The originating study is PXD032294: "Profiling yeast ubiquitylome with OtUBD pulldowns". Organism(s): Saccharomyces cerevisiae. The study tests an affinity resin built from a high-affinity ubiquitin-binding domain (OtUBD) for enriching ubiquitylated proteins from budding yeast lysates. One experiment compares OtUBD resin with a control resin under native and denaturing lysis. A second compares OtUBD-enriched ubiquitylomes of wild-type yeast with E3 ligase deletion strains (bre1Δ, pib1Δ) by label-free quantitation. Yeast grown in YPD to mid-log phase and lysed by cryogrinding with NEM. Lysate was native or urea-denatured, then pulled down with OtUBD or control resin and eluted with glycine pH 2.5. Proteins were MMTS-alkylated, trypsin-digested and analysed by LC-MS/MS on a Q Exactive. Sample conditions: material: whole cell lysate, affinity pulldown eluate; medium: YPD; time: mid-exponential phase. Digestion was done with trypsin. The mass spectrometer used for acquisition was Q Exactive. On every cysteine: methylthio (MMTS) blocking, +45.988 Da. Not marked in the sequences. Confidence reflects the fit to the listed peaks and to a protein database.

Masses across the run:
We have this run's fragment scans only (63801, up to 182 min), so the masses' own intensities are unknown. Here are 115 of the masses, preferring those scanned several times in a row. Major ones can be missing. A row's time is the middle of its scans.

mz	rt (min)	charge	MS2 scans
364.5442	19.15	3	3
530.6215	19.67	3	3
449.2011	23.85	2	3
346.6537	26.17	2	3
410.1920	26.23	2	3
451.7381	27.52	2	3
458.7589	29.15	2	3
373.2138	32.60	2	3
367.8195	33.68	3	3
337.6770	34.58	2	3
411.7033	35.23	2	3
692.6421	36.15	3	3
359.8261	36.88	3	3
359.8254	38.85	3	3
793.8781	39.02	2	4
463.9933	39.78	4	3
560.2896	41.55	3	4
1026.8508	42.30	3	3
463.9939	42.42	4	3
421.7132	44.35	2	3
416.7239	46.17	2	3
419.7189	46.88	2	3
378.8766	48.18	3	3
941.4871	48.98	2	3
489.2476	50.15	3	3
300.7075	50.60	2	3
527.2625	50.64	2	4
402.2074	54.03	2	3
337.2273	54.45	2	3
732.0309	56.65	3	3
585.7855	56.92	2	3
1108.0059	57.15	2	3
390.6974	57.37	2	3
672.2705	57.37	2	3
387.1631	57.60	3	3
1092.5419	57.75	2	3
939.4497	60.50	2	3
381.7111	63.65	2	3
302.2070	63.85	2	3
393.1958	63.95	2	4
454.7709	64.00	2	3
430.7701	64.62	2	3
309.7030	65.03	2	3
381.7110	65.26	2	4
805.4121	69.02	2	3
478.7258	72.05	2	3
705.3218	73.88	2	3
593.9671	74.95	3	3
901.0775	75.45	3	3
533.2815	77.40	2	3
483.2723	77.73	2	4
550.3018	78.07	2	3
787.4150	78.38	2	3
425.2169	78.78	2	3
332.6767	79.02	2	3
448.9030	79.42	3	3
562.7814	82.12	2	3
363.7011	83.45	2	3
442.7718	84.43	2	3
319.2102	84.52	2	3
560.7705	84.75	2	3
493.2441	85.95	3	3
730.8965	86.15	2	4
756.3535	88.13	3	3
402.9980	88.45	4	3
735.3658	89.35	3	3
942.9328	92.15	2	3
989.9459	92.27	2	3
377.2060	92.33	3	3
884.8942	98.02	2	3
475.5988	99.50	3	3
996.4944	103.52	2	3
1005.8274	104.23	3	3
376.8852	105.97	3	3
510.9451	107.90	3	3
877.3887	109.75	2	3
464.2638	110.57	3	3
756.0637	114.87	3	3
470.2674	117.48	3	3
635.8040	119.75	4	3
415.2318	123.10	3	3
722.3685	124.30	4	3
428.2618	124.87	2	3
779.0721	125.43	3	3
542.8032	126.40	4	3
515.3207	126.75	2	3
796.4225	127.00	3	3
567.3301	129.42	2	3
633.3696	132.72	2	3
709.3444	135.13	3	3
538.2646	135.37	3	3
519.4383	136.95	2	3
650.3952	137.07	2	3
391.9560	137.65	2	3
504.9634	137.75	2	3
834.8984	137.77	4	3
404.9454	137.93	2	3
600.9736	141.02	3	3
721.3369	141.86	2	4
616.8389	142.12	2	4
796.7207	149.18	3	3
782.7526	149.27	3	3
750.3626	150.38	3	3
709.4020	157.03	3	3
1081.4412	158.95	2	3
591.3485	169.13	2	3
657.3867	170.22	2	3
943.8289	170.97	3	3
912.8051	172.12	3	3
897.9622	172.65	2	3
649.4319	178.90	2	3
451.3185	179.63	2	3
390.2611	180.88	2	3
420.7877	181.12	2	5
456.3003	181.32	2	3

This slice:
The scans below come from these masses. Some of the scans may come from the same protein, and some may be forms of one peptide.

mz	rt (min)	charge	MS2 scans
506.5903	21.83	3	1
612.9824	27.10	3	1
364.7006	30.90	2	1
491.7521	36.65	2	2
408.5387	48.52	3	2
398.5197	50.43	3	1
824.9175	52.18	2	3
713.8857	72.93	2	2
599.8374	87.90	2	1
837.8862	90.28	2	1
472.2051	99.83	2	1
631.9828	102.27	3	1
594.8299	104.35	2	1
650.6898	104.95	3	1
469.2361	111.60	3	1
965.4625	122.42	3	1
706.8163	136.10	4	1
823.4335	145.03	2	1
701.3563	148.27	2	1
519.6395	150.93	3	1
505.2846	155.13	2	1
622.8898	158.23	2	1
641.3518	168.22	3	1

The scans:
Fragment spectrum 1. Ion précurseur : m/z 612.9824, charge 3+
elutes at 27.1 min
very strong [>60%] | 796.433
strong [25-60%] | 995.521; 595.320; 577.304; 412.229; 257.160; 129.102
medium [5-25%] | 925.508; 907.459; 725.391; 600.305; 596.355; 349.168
Ion assignments: 412.229 (y(3)), 596.355 (y(5)), 725.391 (y(6)), 796.433 (y(7)), 995.521 (y(9)), 257.160 (b(2)), 600.305 (b(5)), 129.102 (y(1)-H2O), 907.459 (y(8)-NH3), 349.168 (b(6)-NH3 2+)
Putative peptide: KQQTNNQAQAEALHQK [90%]

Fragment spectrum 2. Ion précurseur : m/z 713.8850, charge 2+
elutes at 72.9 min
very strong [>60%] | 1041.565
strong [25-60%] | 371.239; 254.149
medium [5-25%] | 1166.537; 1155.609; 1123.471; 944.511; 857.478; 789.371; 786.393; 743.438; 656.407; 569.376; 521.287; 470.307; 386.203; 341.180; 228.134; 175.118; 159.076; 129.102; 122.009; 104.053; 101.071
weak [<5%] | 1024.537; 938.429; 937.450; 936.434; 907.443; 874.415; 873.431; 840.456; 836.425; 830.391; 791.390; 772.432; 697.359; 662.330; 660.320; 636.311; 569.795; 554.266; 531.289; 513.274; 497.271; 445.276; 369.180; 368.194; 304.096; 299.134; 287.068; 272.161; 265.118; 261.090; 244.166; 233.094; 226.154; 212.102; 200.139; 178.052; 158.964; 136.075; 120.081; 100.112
Ion assignments: 175.118 (y(1)), 371.239 (y(3)), 470.307 (y(4)), 569.376 (y(5)), 656.407 (y(6)), 743.438 (y(7)), 857.478 (y(8)), 944.511 (y(9)), 1041.565 (y(10)), 521.287 (y(10) 2+), 1155.609 (y(11)), 159.076 (b(2)), 272.161 (b(3)), 386.203 (b(4)), 840.456 (y(8)-NH3), 1024.537 (y(10)-NH3), 569.795 (y(11)-NH3 2+), 254.149 (b(3)-H2O), 368.194 (b(4)-H2O), 369.180 (b(4)-NH3), 244.166 (a(3)), 200.139 (int(IN-CO)), 212.102 (int(NP)), 228.134 (int(IN)), 299.134 (int(NPS))
Putative peptide: GTINPSNSSVVPVR [99%]

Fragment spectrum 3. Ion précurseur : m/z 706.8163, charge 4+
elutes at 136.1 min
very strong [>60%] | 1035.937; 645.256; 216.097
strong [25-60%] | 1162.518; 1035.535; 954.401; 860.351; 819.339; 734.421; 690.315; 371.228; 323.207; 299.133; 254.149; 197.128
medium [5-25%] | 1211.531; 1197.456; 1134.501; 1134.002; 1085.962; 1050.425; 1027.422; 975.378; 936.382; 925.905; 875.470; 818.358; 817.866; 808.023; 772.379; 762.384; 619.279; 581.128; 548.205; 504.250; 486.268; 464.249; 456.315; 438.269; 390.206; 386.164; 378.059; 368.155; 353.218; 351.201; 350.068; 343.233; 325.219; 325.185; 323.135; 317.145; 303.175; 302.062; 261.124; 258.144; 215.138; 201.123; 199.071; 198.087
Ion assignments: 548.205 (y(4)), 645.256 (y(5)), 323.135 (y(5) 2+), 860.351 (y(7)), 975.378 (y(8)), 819.339 (y(13) 2+), 925.905 (y(15) 2+), 954.401 (y(16) 2+), 1035.937 (y(17) 2+), 1134.002 (y(19) 2+), 1162.518 (y(20) 2+), 216.097 (b(2)), 317.145 (b(3)), 1027.422 (y(17)-NH3 2+), 198.087 (b(2)-H2O), 199.071 (b(2)-NH3), 299.133 (b(3)-H2O), 386.164 (b(4)-H2O), 197.128 (int(PV)), 254.149 (int(GPV)), 351.201 (int(PGPV)), 1134.501 (y(19) 2+ isotope)
Putative peptide: TNTSPGPVYGNVCRPFLDNTPSHCR [99%]

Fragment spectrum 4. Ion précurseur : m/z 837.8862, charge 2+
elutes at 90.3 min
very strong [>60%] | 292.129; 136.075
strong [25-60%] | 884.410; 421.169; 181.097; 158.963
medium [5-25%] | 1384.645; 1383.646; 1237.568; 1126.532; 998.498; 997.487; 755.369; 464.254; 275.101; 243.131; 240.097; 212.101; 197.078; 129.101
Ion assignments: 464.254 (y(4)), 755.369 (y(6)), 884.410 (y(7)), 997.487 (y(8)), 1126.532 (y(9)), 1383.646 (y(11)), 292.129 (b(2)), 421.169 (b(3)), 129.101 (y(1)-H2O), 1237.568 (y(10)-NH3), 275.101 (b(2)-NH3), 243.131 (int(EL)), 136.075 (imm. Y), 998.498 (y(8) isotope), 1384.645 (y(11) isotope)
Putative peptide: YQEQELEYQSMVK [99%]

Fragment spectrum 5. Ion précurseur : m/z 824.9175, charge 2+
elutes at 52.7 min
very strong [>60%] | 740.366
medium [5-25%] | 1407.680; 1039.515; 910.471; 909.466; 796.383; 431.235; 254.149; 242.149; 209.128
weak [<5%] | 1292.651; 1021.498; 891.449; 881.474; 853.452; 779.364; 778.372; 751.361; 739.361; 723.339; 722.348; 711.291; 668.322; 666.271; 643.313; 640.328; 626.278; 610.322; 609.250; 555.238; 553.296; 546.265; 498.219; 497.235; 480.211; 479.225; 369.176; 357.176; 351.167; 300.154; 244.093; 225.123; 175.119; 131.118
Ion assignments: none made
Putative peptide: unidentified

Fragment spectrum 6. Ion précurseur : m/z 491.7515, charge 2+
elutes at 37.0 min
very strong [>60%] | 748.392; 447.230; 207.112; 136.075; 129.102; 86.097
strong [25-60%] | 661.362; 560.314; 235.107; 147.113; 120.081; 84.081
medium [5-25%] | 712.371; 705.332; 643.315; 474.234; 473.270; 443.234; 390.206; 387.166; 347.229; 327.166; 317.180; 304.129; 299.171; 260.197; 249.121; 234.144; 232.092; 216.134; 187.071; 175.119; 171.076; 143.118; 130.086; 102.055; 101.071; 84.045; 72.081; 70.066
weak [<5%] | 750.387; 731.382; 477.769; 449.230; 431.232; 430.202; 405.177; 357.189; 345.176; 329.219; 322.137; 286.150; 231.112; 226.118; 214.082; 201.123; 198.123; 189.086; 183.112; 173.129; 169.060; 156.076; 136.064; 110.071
Ion assignments: 175.119 (y(1)), 390.206 (y(3)), 447.230 (y(4)), 560.314 (y(5)), 661.362 (y(6)), 748.392 (y(7)), 235.107 (b(2)), 322.137 (b(3)), 286.150 (y(2)-NH3), 430.202 (y(4)-NH3), 304.129 (b(3)-H2O), 405.177 (b(4)-H2O), 207.112 (a(2)), 171.076 (int(ST-H2O)), 189.086 (int(ST)), 84.045 (imm. Q-NH3), 86.097 (imm. L/I), 101.071 (imm. Q), 136.075 (imm. Y)
Putative peptide: AYSTIGSQR [99%]

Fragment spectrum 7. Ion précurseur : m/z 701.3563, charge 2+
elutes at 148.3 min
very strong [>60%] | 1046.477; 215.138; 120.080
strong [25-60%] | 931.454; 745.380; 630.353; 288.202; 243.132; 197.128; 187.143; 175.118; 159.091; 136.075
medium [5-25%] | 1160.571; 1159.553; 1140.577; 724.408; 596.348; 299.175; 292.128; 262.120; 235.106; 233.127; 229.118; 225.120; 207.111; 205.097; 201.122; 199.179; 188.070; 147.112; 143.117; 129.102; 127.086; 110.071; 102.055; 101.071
Ion assignments: 175.118 (y(1)), 288.202 (y(2)), 630.353 (y(5)), 745.380 (y(6)), 931.454 (y(7)), 1046.477 (y(8)), 1159.553 (y(9)), 243.132 (b(2)), 225.120 (b(2)-H2O), 102.055 (a(1)), 215.138 (a(2)), 201.122 (int(LD-CO)), 229.118 (int(LD)), 159.091 (imm. W)
Putative peptide: ELLDWDLNDIR [99%]

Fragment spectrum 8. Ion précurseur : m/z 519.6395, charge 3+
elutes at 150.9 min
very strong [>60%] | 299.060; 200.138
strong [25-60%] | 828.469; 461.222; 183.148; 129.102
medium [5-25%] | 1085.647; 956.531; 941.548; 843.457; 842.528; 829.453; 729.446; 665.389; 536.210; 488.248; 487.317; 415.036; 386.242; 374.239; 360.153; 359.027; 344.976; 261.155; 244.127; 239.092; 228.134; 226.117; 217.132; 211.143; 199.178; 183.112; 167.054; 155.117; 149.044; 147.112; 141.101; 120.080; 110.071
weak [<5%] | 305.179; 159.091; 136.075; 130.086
Ion assignments: 147.112 (y(1)), 261.155 (y(2)), 374.239 (y(3)), 487.317 (y(4)), 729.446 (y(6)), 842.528 (y(7)), 1085.647 (y(9)), 665.389 (y(11) 2+), 228.134 (b(2)), 828.469 (b(7)), 129.102 (y(1)-H2O), 130.086 (y(1)-NH3), 244.127 (y(2)-NH3), 200.138 (a(2)), 360.153 (int(PFD)), 488.248 (int(PFDK)), 120.080 (imm. F)
Putative peptide: NLPFDKIEILLNK [99%]

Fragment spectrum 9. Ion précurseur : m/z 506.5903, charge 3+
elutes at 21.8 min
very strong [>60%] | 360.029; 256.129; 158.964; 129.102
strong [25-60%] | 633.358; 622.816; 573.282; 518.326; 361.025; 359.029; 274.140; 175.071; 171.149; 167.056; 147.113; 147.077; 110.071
Ion assignments: 147.113 (y(1)), 518.326 (y(5)), 633.358 (y(6)), 573.282 (y(11) 2+), 622.816 (y(12) 2+), 175.071 (b(2)), 274.140 (b(3)), 129.102 (y(1)-H2O), 256.129 (b(3)-H2O), 147.077 (a(2)), 110.071 (imm. H)
Putative peptide: SSVVSNSSHN[+0.9840]GVSKK [90%]

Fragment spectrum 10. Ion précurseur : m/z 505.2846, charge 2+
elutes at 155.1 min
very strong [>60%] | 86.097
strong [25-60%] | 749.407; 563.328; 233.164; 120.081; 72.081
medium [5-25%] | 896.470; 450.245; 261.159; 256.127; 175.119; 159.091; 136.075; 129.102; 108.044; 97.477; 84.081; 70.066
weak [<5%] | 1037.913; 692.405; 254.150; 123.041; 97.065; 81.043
Ion assignments: 175.119 (y(1)), 450.245 (y(3)), 563.328 (y(4)), 749.407 (y(5)), 896.470 (y(6)), 261.159 (b(2)), 233.164 (a(2)), 86.097 (imm. L/I), 120.081 (imm. F), 159.091 (imm. W)
Putative peptide: IFWLFQR [99%]

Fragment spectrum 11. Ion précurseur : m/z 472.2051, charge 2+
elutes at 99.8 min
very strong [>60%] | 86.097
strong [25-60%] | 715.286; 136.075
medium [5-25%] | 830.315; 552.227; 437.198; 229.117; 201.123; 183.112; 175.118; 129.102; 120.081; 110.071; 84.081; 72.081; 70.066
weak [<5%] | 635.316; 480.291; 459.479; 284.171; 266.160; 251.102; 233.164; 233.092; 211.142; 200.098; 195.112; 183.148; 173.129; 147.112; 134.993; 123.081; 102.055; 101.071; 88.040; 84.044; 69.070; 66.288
Ion assignments: 175.118 (y(1)), 437.198 (y(3)), 552.227 (y(4)), 715.286 (y(5)), 830.315 (y(6)), 229.117 (b(2)), 201.123 (a(2)), 86.097 (imm. L/I), 88.040 (imm. D), 136.075 (imm. Y)
Putative peptide: LDYDCLR [99%]

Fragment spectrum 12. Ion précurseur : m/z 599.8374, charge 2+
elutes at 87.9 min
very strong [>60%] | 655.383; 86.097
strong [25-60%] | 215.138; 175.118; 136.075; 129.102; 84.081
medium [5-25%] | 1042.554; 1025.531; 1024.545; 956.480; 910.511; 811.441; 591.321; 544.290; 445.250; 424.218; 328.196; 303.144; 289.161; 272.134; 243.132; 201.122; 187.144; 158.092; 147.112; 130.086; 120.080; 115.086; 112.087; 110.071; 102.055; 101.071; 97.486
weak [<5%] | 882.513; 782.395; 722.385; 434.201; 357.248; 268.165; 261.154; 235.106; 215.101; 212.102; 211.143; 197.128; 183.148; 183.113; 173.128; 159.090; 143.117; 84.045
Ion assignments: 175.118 (y(1)), 289.161 (y(2)), 445.250 (y(4)), 655.383 (y(6)), 328.196 (y(6) 2+), 544.290 (b(4)), 811.441 (b(7)), 910.511 (b(8)), 1024.545 (b(9)), 158.092 (y(1)-NH3), 272.134 (y(2)-NH3), 84.045 (a(1)), 197.128 (a(2)), 882.513 (a(8)), 591.321 (parent-NH3 2+), 183.148 (int(PI-CO)), 211.143 (int(PI)), 268.165 (int(PIG)), 86.097 (imm. L/I), 101.071 (imm. Q), 112.087 (imm. R-NH3), 136.075 (imm. Y)
Putative peptide: [-17.0265]-QLYRPIGVNR [99%]

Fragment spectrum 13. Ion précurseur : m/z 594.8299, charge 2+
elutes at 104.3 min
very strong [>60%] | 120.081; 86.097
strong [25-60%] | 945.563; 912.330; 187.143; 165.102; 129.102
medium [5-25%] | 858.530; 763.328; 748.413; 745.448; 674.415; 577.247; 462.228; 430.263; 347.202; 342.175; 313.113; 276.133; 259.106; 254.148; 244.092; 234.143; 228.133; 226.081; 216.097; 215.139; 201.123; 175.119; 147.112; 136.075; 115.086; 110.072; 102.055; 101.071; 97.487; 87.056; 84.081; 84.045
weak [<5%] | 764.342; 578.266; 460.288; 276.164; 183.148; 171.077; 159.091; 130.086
Ion assignments: 175.119 (y(1)), 276.164 (y(2)), 460.288 (y(4)), 674.415 (y(6)), 745.448 (y(7)), 858.530 (y(8)), 945.563 (y(9)), 244.092 (b(2)), 226.081 (b(2)-H2O), 313.113 (b(3)-H2O), 87.056 (a(1)), 216.097 (a(2)), 84.045 (imm. E-H2O), 86.097 (imm. L/I), 102.055 (imm. E)
Putative peptide: NESLATLALTR [99%]

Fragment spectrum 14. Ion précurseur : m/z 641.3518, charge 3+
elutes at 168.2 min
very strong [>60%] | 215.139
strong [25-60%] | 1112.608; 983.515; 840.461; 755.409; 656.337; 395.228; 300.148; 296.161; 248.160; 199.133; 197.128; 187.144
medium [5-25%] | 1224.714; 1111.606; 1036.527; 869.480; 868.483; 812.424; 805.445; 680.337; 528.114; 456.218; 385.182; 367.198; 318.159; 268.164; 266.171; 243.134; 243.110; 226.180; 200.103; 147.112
Ion assignments: 147.112 (y(1)), 248.160 (y(2)), 395.228 (y(3)), 656.337 (y(5)), 755.409 (y(6)), 868.483 (y(7)), 983.515 (y(8)), 1111.606 (y(9)), 1224.714 (y(10)), 840.461 (y(15) 2+), 243.134 (b(2)), 296.161 (b(3)-H2O), 367.198 (b(4)-H2O), 680.337 (b(7)-H2O), 1036.527 (b(10)-H2O), 215.139 (a(2)), 200.103 (int(AQ)), 243.110 (int(QN)), 385.182 (int(AAQN)), 869.480 (y(7) isotope)
Putative peptide: ELAAQNAIKDIVNFFTK [99%]

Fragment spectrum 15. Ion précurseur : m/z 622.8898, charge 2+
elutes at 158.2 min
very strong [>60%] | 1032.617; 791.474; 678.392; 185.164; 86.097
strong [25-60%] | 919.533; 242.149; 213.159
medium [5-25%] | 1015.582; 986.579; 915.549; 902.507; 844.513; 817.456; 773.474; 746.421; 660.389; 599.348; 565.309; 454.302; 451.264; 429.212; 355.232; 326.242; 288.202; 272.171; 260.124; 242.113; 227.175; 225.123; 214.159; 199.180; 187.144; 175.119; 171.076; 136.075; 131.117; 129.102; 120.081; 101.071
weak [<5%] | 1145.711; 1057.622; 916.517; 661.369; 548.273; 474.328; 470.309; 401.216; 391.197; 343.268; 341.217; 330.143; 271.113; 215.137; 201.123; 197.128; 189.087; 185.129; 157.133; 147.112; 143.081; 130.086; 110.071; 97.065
Ion assignments: 175.119 (y(1)), 288.202 (y(2)), 451.264 (y(3)), 565.309 (y(4)), 678.392 (y(5)), 791.474 (y(6)), 919.533 (y(7)), 1032.617 (y(8)), 1145.711 (y(9)), 213.159 (b(2)), 326.242 (b(3)), 454.302 (b(4)), 661.369 (y(5)-NH3), 902.507 (y(7)-NH3), 1015.582 (y(8)-NH3), 185.164 (a(2)), 199.180 (int(IL-CO)), 227.175 (int(IL)), 242.149 (int(LQ)), 341.217 (int(ILN)), 355.232 (int(ILQ)), 391.197 (int(LNY)), 86.097 (imm. L/I), 101.071 (imm. Q), 136.075 (imm. Y)
Putative peptide: VILQILNYIR [99%]

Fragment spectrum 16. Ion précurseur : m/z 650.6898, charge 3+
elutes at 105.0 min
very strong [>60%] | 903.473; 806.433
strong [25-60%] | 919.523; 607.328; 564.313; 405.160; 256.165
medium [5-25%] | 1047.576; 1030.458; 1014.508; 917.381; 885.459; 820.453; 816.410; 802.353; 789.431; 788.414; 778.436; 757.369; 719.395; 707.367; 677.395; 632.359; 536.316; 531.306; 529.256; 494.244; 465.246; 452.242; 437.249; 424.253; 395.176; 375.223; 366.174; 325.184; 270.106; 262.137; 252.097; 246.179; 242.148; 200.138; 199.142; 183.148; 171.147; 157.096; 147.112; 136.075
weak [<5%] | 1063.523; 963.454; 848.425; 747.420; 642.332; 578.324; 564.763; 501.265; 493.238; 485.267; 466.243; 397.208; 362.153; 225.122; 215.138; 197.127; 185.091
Ion assignments: 147.112 (y(1)), 262.137 (y(2)), 375.223 (y(3)), 531.306 (y(5)), 632.359 (y(6)), 719.395 (y(7)), 903.473 (y(9)), 452.242 (y(9) 2+), 199.142 (b(2)), 465.246 (b(4)), 564.313 (b(5)), 677.395 (b(6)), 806.433 (b(7)), 919.523 (b(8)), 1047.576 (b(9)), 788.414 (b(15) 2+), 885.459 (y(9)-H2O), 1014.508 (y(10)-NH3), 607.328 (b(11)-H2O 2+), 171.147 (a(2)), 437.249 (a(4)), 536.316 (a(5)), 157.096 (int(GV)), 185.091 (int(PS)), 242.148 (int(LQ)), 366.174 (int(VEH)), 529.256 (int(PSSTGV))
Putative peptide: VVEHVLELQPSSTGVLDK [99%]

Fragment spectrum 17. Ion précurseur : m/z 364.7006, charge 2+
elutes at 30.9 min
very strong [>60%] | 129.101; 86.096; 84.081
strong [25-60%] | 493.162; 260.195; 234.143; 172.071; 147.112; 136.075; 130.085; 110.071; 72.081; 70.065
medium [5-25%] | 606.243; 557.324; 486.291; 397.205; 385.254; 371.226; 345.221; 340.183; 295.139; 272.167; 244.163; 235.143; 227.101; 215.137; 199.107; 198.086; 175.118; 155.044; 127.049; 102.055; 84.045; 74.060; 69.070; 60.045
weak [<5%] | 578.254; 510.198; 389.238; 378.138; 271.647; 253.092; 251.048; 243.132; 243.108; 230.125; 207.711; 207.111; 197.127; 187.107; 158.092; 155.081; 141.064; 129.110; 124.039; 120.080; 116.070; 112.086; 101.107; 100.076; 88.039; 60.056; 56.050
Ion assignments: 147.112 (y(1)), 260.195 (y(2)), 389.238 (y(3)), 486.291 (y(4)), 557.324 (y(5)), 172.071 (b(2)), 243.108 (b(3)), 129.101 (y(1)-H2O), 130.085 (y(1)-NH3), 371.226 (y(3)-H2O), 155.044 (b(2)-NH3), 340.183 (int(PEL)), 70.065 (imm. P), 84.045 (imm. E-H2O), 84.081 (imm. K-NH3), 86.096 (imm. L/I), 101.107 (imm. K), 102.055 (imm. E)
Putative peptide: GNAPELK [99%]

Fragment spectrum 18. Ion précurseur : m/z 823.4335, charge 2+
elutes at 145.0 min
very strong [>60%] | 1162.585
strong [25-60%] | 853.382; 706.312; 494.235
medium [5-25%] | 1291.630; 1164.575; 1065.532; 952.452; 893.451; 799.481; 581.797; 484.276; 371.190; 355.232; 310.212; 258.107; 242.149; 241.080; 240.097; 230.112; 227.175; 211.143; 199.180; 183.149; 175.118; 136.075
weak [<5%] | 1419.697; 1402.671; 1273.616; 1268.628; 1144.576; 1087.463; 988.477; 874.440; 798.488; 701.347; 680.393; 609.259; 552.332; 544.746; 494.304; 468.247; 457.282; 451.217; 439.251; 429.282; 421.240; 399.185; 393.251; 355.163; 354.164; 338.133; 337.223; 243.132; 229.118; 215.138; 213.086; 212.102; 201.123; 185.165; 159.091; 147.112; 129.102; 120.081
Ion assignments: 175.118 (y(1)), 494.235 (y(4)), 609.259 (y(5)), 706.312 (y(6)), 853.382 (y(7)), 952.452 (y(8)), 1065.532 (y(9)), 1162.585 (y(10)), 581.797 (y(10) 2+), 1291.630 (y(11)), 1419.697 (y(12)), 227.175 (b(2)), 355.232 (b(3)), 484.276 (b(4)), 1144.576 (y(10)-H2O), 1273.616 (y(11)-H2O), 1402.671 (y(12)-NH3), 701.347 (y(12)-H2O 2+), 337.223 (b(3)-H2O), 199.180 (a(2)), 183.149 (int(PL-CO)), 211.143 (int(PL)), 213.086 (int(PD)), 230.112 (int(QE-CO)), 240.097 (int(QE-H2O)), 242.149 (int(LQ)), 258.107 (int(QE)), 310.212 (int(PLV)), 355.163 (int(QEP)), 371.190 (int(LQE)), 439.251 (int(EPLV)), 457.282 (int(PLVF)), 468.247 (int(LQEP)), 120.081 (imm. F)
Putative peptide: ILQEPLVFPDGFDR [99%]

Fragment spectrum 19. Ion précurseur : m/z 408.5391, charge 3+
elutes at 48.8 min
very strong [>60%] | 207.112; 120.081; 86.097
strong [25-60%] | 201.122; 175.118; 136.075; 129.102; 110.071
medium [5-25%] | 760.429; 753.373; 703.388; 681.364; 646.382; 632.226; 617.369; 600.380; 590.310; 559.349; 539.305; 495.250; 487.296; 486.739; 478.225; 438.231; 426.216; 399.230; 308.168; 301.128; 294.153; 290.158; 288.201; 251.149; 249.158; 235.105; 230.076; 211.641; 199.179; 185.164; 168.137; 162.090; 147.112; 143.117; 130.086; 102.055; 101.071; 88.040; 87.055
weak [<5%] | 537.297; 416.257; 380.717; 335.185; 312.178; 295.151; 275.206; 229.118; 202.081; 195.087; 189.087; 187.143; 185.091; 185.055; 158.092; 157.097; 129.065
Ion assignments: 147.112 (y(1)), 275.206 (y(2)), 211.641 (y(3) 2+), 537.297 (y(4)), 753.373 (y(6)), 308.168 (b(3)), 129.102 (y(1)-H2O), 130.086 (y(1)-NH3), 290.158 (b(3)-H2O), 143.117 (a(2)), 86.097 (imm. L/I), 88.040 (imm. D), 102.055 (imm. E), 110.071 (imm. H), 120.081 (imm. F), 136.075 (imm. Y)
Putative peptide: GLHYSEDFKK [99%]

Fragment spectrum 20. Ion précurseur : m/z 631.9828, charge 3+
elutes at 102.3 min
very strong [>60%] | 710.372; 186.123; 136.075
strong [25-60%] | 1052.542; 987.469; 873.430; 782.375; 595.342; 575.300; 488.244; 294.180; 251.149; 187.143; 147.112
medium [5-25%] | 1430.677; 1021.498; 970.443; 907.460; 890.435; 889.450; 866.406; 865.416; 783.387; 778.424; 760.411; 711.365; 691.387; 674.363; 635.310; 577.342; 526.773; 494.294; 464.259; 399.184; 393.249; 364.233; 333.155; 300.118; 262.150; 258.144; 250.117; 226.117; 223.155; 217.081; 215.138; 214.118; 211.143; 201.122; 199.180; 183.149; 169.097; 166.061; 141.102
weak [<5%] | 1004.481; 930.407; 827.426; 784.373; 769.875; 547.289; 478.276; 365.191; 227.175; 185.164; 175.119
Ion assignments: 147.112 (y(1)), 294.180 (y(2)), 393.249 (y(3)), 494.294 (y(4)), 595.342 (y(5)), 710.372 (y(6)), 873.430 (y(7)), 987.469 (y(8)), 1430.677 (y(12)), 784.373 (y(13) 2+), 890.435 (y(15) 2+), 214.118 (b(2)), 464.259 (b(4)), 577.342 (b(5)), 691.387 (b(6)), 778.424 (b(7)), 907.460 (b(8)), 1021.498 (b(9)), 970.443 (y(8)-NH3), 674.363 (b(6)-NH3), 760.411 (b(7)-H2O), 889.450 (b(8)-H2O), 1004.481 (b(9)-NH3), 865.416 (b(15)-H2O 2+), 186.123 (a(2)), 201.122 (int(TV)), 217.081 (int(SE)), 223.155 (int(IH-CO)), 251.149 (int(IH)), 364.233 (int(IHL)), 365.191 (int(HLN)), 478.276 (int(IHLN)), 136.075 (imm. Y)
Putative peptide: NVIHLNSENYDTTVFK [99%]

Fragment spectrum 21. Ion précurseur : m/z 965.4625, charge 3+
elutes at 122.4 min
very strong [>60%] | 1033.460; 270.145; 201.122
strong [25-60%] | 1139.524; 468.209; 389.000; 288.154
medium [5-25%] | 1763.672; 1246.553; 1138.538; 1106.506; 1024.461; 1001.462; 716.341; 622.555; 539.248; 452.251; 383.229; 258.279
Ion assignments: 468.209 (y(4)), 539.248 (y(5)), 1033.460 (y(20) 2+), 1138.538 (y(22) 2+), 1246.553 (y(24) 2+), 201.122 (b(2)), 288.154 (b(3)), 1001.462 (y(20)-CH4SO 2+), 1024.461 (y(20)-H2O 2+), 270.145 (b(3)-H2O), 383.229 (b(4)-H2O)
Putative peptide: SLSISEPIPIASNSHTMGSLTDDAM[+15.9949]SSK at M+2 [85%]

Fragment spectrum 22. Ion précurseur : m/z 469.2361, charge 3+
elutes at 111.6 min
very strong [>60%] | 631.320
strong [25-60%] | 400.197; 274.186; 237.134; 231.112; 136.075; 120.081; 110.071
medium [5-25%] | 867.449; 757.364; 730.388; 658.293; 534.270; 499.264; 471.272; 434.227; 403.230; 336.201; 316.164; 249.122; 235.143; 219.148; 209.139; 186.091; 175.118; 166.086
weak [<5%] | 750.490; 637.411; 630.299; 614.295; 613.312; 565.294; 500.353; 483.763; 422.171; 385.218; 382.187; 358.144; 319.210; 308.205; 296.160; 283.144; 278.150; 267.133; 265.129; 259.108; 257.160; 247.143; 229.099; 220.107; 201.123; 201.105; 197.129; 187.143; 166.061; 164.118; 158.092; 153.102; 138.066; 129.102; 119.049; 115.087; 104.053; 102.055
Ion assignments: 175.118 (y(1)), 274.186 (y(2)), 403.230 (y(3)), 534.270 (y(4)), 631.320 (y(5)), 316.164 (y(5) 2+), 730.388 (y(6)), 867.449 (y(7)), 434.227 (y(7) 2+), 483.763 (y(8) 2+), 565.294 (y(9) 2+), 158.092 (y(1)-NH3), 257.160 (y(2)-NH3), 385.218 (y(3)-H2O), 613.312 (y(5)-H2O), 614.295 (y(5)-NH3), 259.108 (b(2)-H2O), 422.171 (b(3)-H2O), 658.293 (b(5)-H2O), 757.364 (b(6)-H2O), 102.055 (a(1)), 249.122 (a(2)), 197.129 (int(VP)), 201.105 (int(PM-CO)), 209.139 (int(VH-CO)), 229.099 (int(PM)), 237.134 (int(VH)), 336.201 (int(VHV)), 358.144 (int(PME)), 400.197 (int(YVH)), 499.264 (int(YVHV)), 104.053 (imm. M), 110.071 (imm. H), 120.081 (imm. F), 136.075 (imm. Y)
Putative peptide: EFYVHVPMEVR [99%]

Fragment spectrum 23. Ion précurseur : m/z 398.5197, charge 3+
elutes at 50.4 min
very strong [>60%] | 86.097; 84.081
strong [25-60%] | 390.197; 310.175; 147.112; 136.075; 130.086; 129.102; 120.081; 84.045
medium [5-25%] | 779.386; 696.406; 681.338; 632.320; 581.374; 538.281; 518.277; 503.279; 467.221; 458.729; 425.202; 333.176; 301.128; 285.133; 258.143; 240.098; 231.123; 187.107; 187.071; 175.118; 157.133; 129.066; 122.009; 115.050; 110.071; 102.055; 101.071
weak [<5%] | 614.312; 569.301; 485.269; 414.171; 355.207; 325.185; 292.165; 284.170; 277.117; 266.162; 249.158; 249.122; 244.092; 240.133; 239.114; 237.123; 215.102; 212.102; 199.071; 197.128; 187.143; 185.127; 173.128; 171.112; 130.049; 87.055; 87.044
Ion assignments: 147.112 (y(1)), 333.176 (y(3)), 390.197 (y(4)), 503.279 (y(5)), 632.320 (y(6)), 779.386 (y(7)), 458.729 (y(8) 2+), 129.102 (y(1)-H2O), 130.086 (y(1)-NH3), 258.143 (y(2)-H2O), 485.269 (y(5)-H2O), 614.312 (y(6)-H2O), 122.009 (a(1)), 87.055 (int(GG-CO)), 115.050 (int(GG)), 171.112 (int(LG)), 187.071 (int(GE)), 244.092 (int(GGE)), 249.122 (int(FE-CO)), 266.162 (int(KH)), 277.117 (int(FE)), 285.133 (int(HF)), 84.045 (imm. E-H2O), 84.081 (imm. K-NH3), 86.097 (imm. L/I), 102.055 (imm. E), 110.071 (imm. H), 120.081 (imm. F)
Putative peptide: CKHFELGGEK [99%]

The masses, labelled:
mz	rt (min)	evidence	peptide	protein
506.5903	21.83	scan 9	SSVVSNSSHN[+0.9840]GVSKK	BEM2
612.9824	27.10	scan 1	KQQTNNQAQAEALHQK	BEM2
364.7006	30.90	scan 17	GNAPELK	VPS41
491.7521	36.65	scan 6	AYSTIGSQR	BEM2
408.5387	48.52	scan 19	GLHYSEDFKK	VPH2
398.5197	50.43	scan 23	CKHFELGGEK	RPL42A
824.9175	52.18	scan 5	no label	-
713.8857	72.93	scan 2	GTINPSNSSVVPVR	YPK1
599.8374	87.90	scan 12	[-17.0265]-QLYRPIGVNR	BEM2
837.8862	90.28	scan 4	YQEQELEYQSMVK	VPH2
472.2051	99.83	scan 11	LDYDCLR	ALG11
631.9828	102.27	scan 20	NVIHLNSENYDTTVFK	BEM2
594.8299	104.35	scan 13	NESLATLALTR	SYF1
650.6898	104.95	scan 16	VVEHVLELQPSSTGVLDK	NRP1
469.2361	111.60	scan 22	EFYVHVPMEVR	ALO1
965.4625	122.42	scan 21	SLSISEPIPIASNSHTMGSLTDDAM[+15.9949]SSK at M+2	BEM2
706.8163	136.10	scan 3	TNTSPGPVYGNVCRPFLDNTPSHCR	ALO1
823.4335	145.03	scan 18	ILQEPLVFPDGFDR	YPK1
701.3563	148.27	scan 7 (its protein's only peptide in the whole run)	ELLDWDLNDIR	STD1 (or a close relative) (rests on one peptide)
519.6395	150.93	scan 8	NLPFDKIEILLNK	ALG11
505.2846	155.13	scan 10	IFWLFQR	SYF1
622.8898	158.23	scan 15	VILQILNYIR	BEM2
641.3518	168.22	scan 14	ELAAQNAIKDIVNFFTK	FBP26

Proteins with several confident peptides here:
- Scans 1, 6, 9, 12, 15, 20 and 21: 7 peptides of GTPase-activating protein BEM2/IPL2 (BEM2, P39960). These scans cover residues 214-229, 365-380, 865-873, 922-949, 1321-1330, 1508-1517 and 1819-1833 of its 2167 residues.
- Scans 2 and 18: 2 peptides of Serine/threonine-protein kinase YPK1 (YPK1, P12688). These scans cover residues 56-69 and 557-570 of its 680 residues.
- Scans 3 and 22: 2 peptides of D-arabinono-1,4-lactone oxidase (ALO1, P54783). These scans cover residues 348-358 and 375-399 of its 526 residues.
- Scans 4 and 19: 2 peptides of Vacuolar ATPase assembly integral membrane protein VPH2 (VPH2, P32341). These scans cover residues 80-89 and 96-108 of its 215 residues.
- Scans 8 and 11: 2 peptides of GDP-Man:Man(3)GlcNAc(2)-PP-Dol alpha-1,2-mannosyltransferase (ALG11, P53954). These scans cover residues 382-394 and 501-507 of its 548 residues.
- Scans 10 and 13: 2 peptides of Pre-mRNA-splicing factor SYF1 (SYF1, Q04048). These scans cover residues 93-99 and 228-238 of its 859 residues.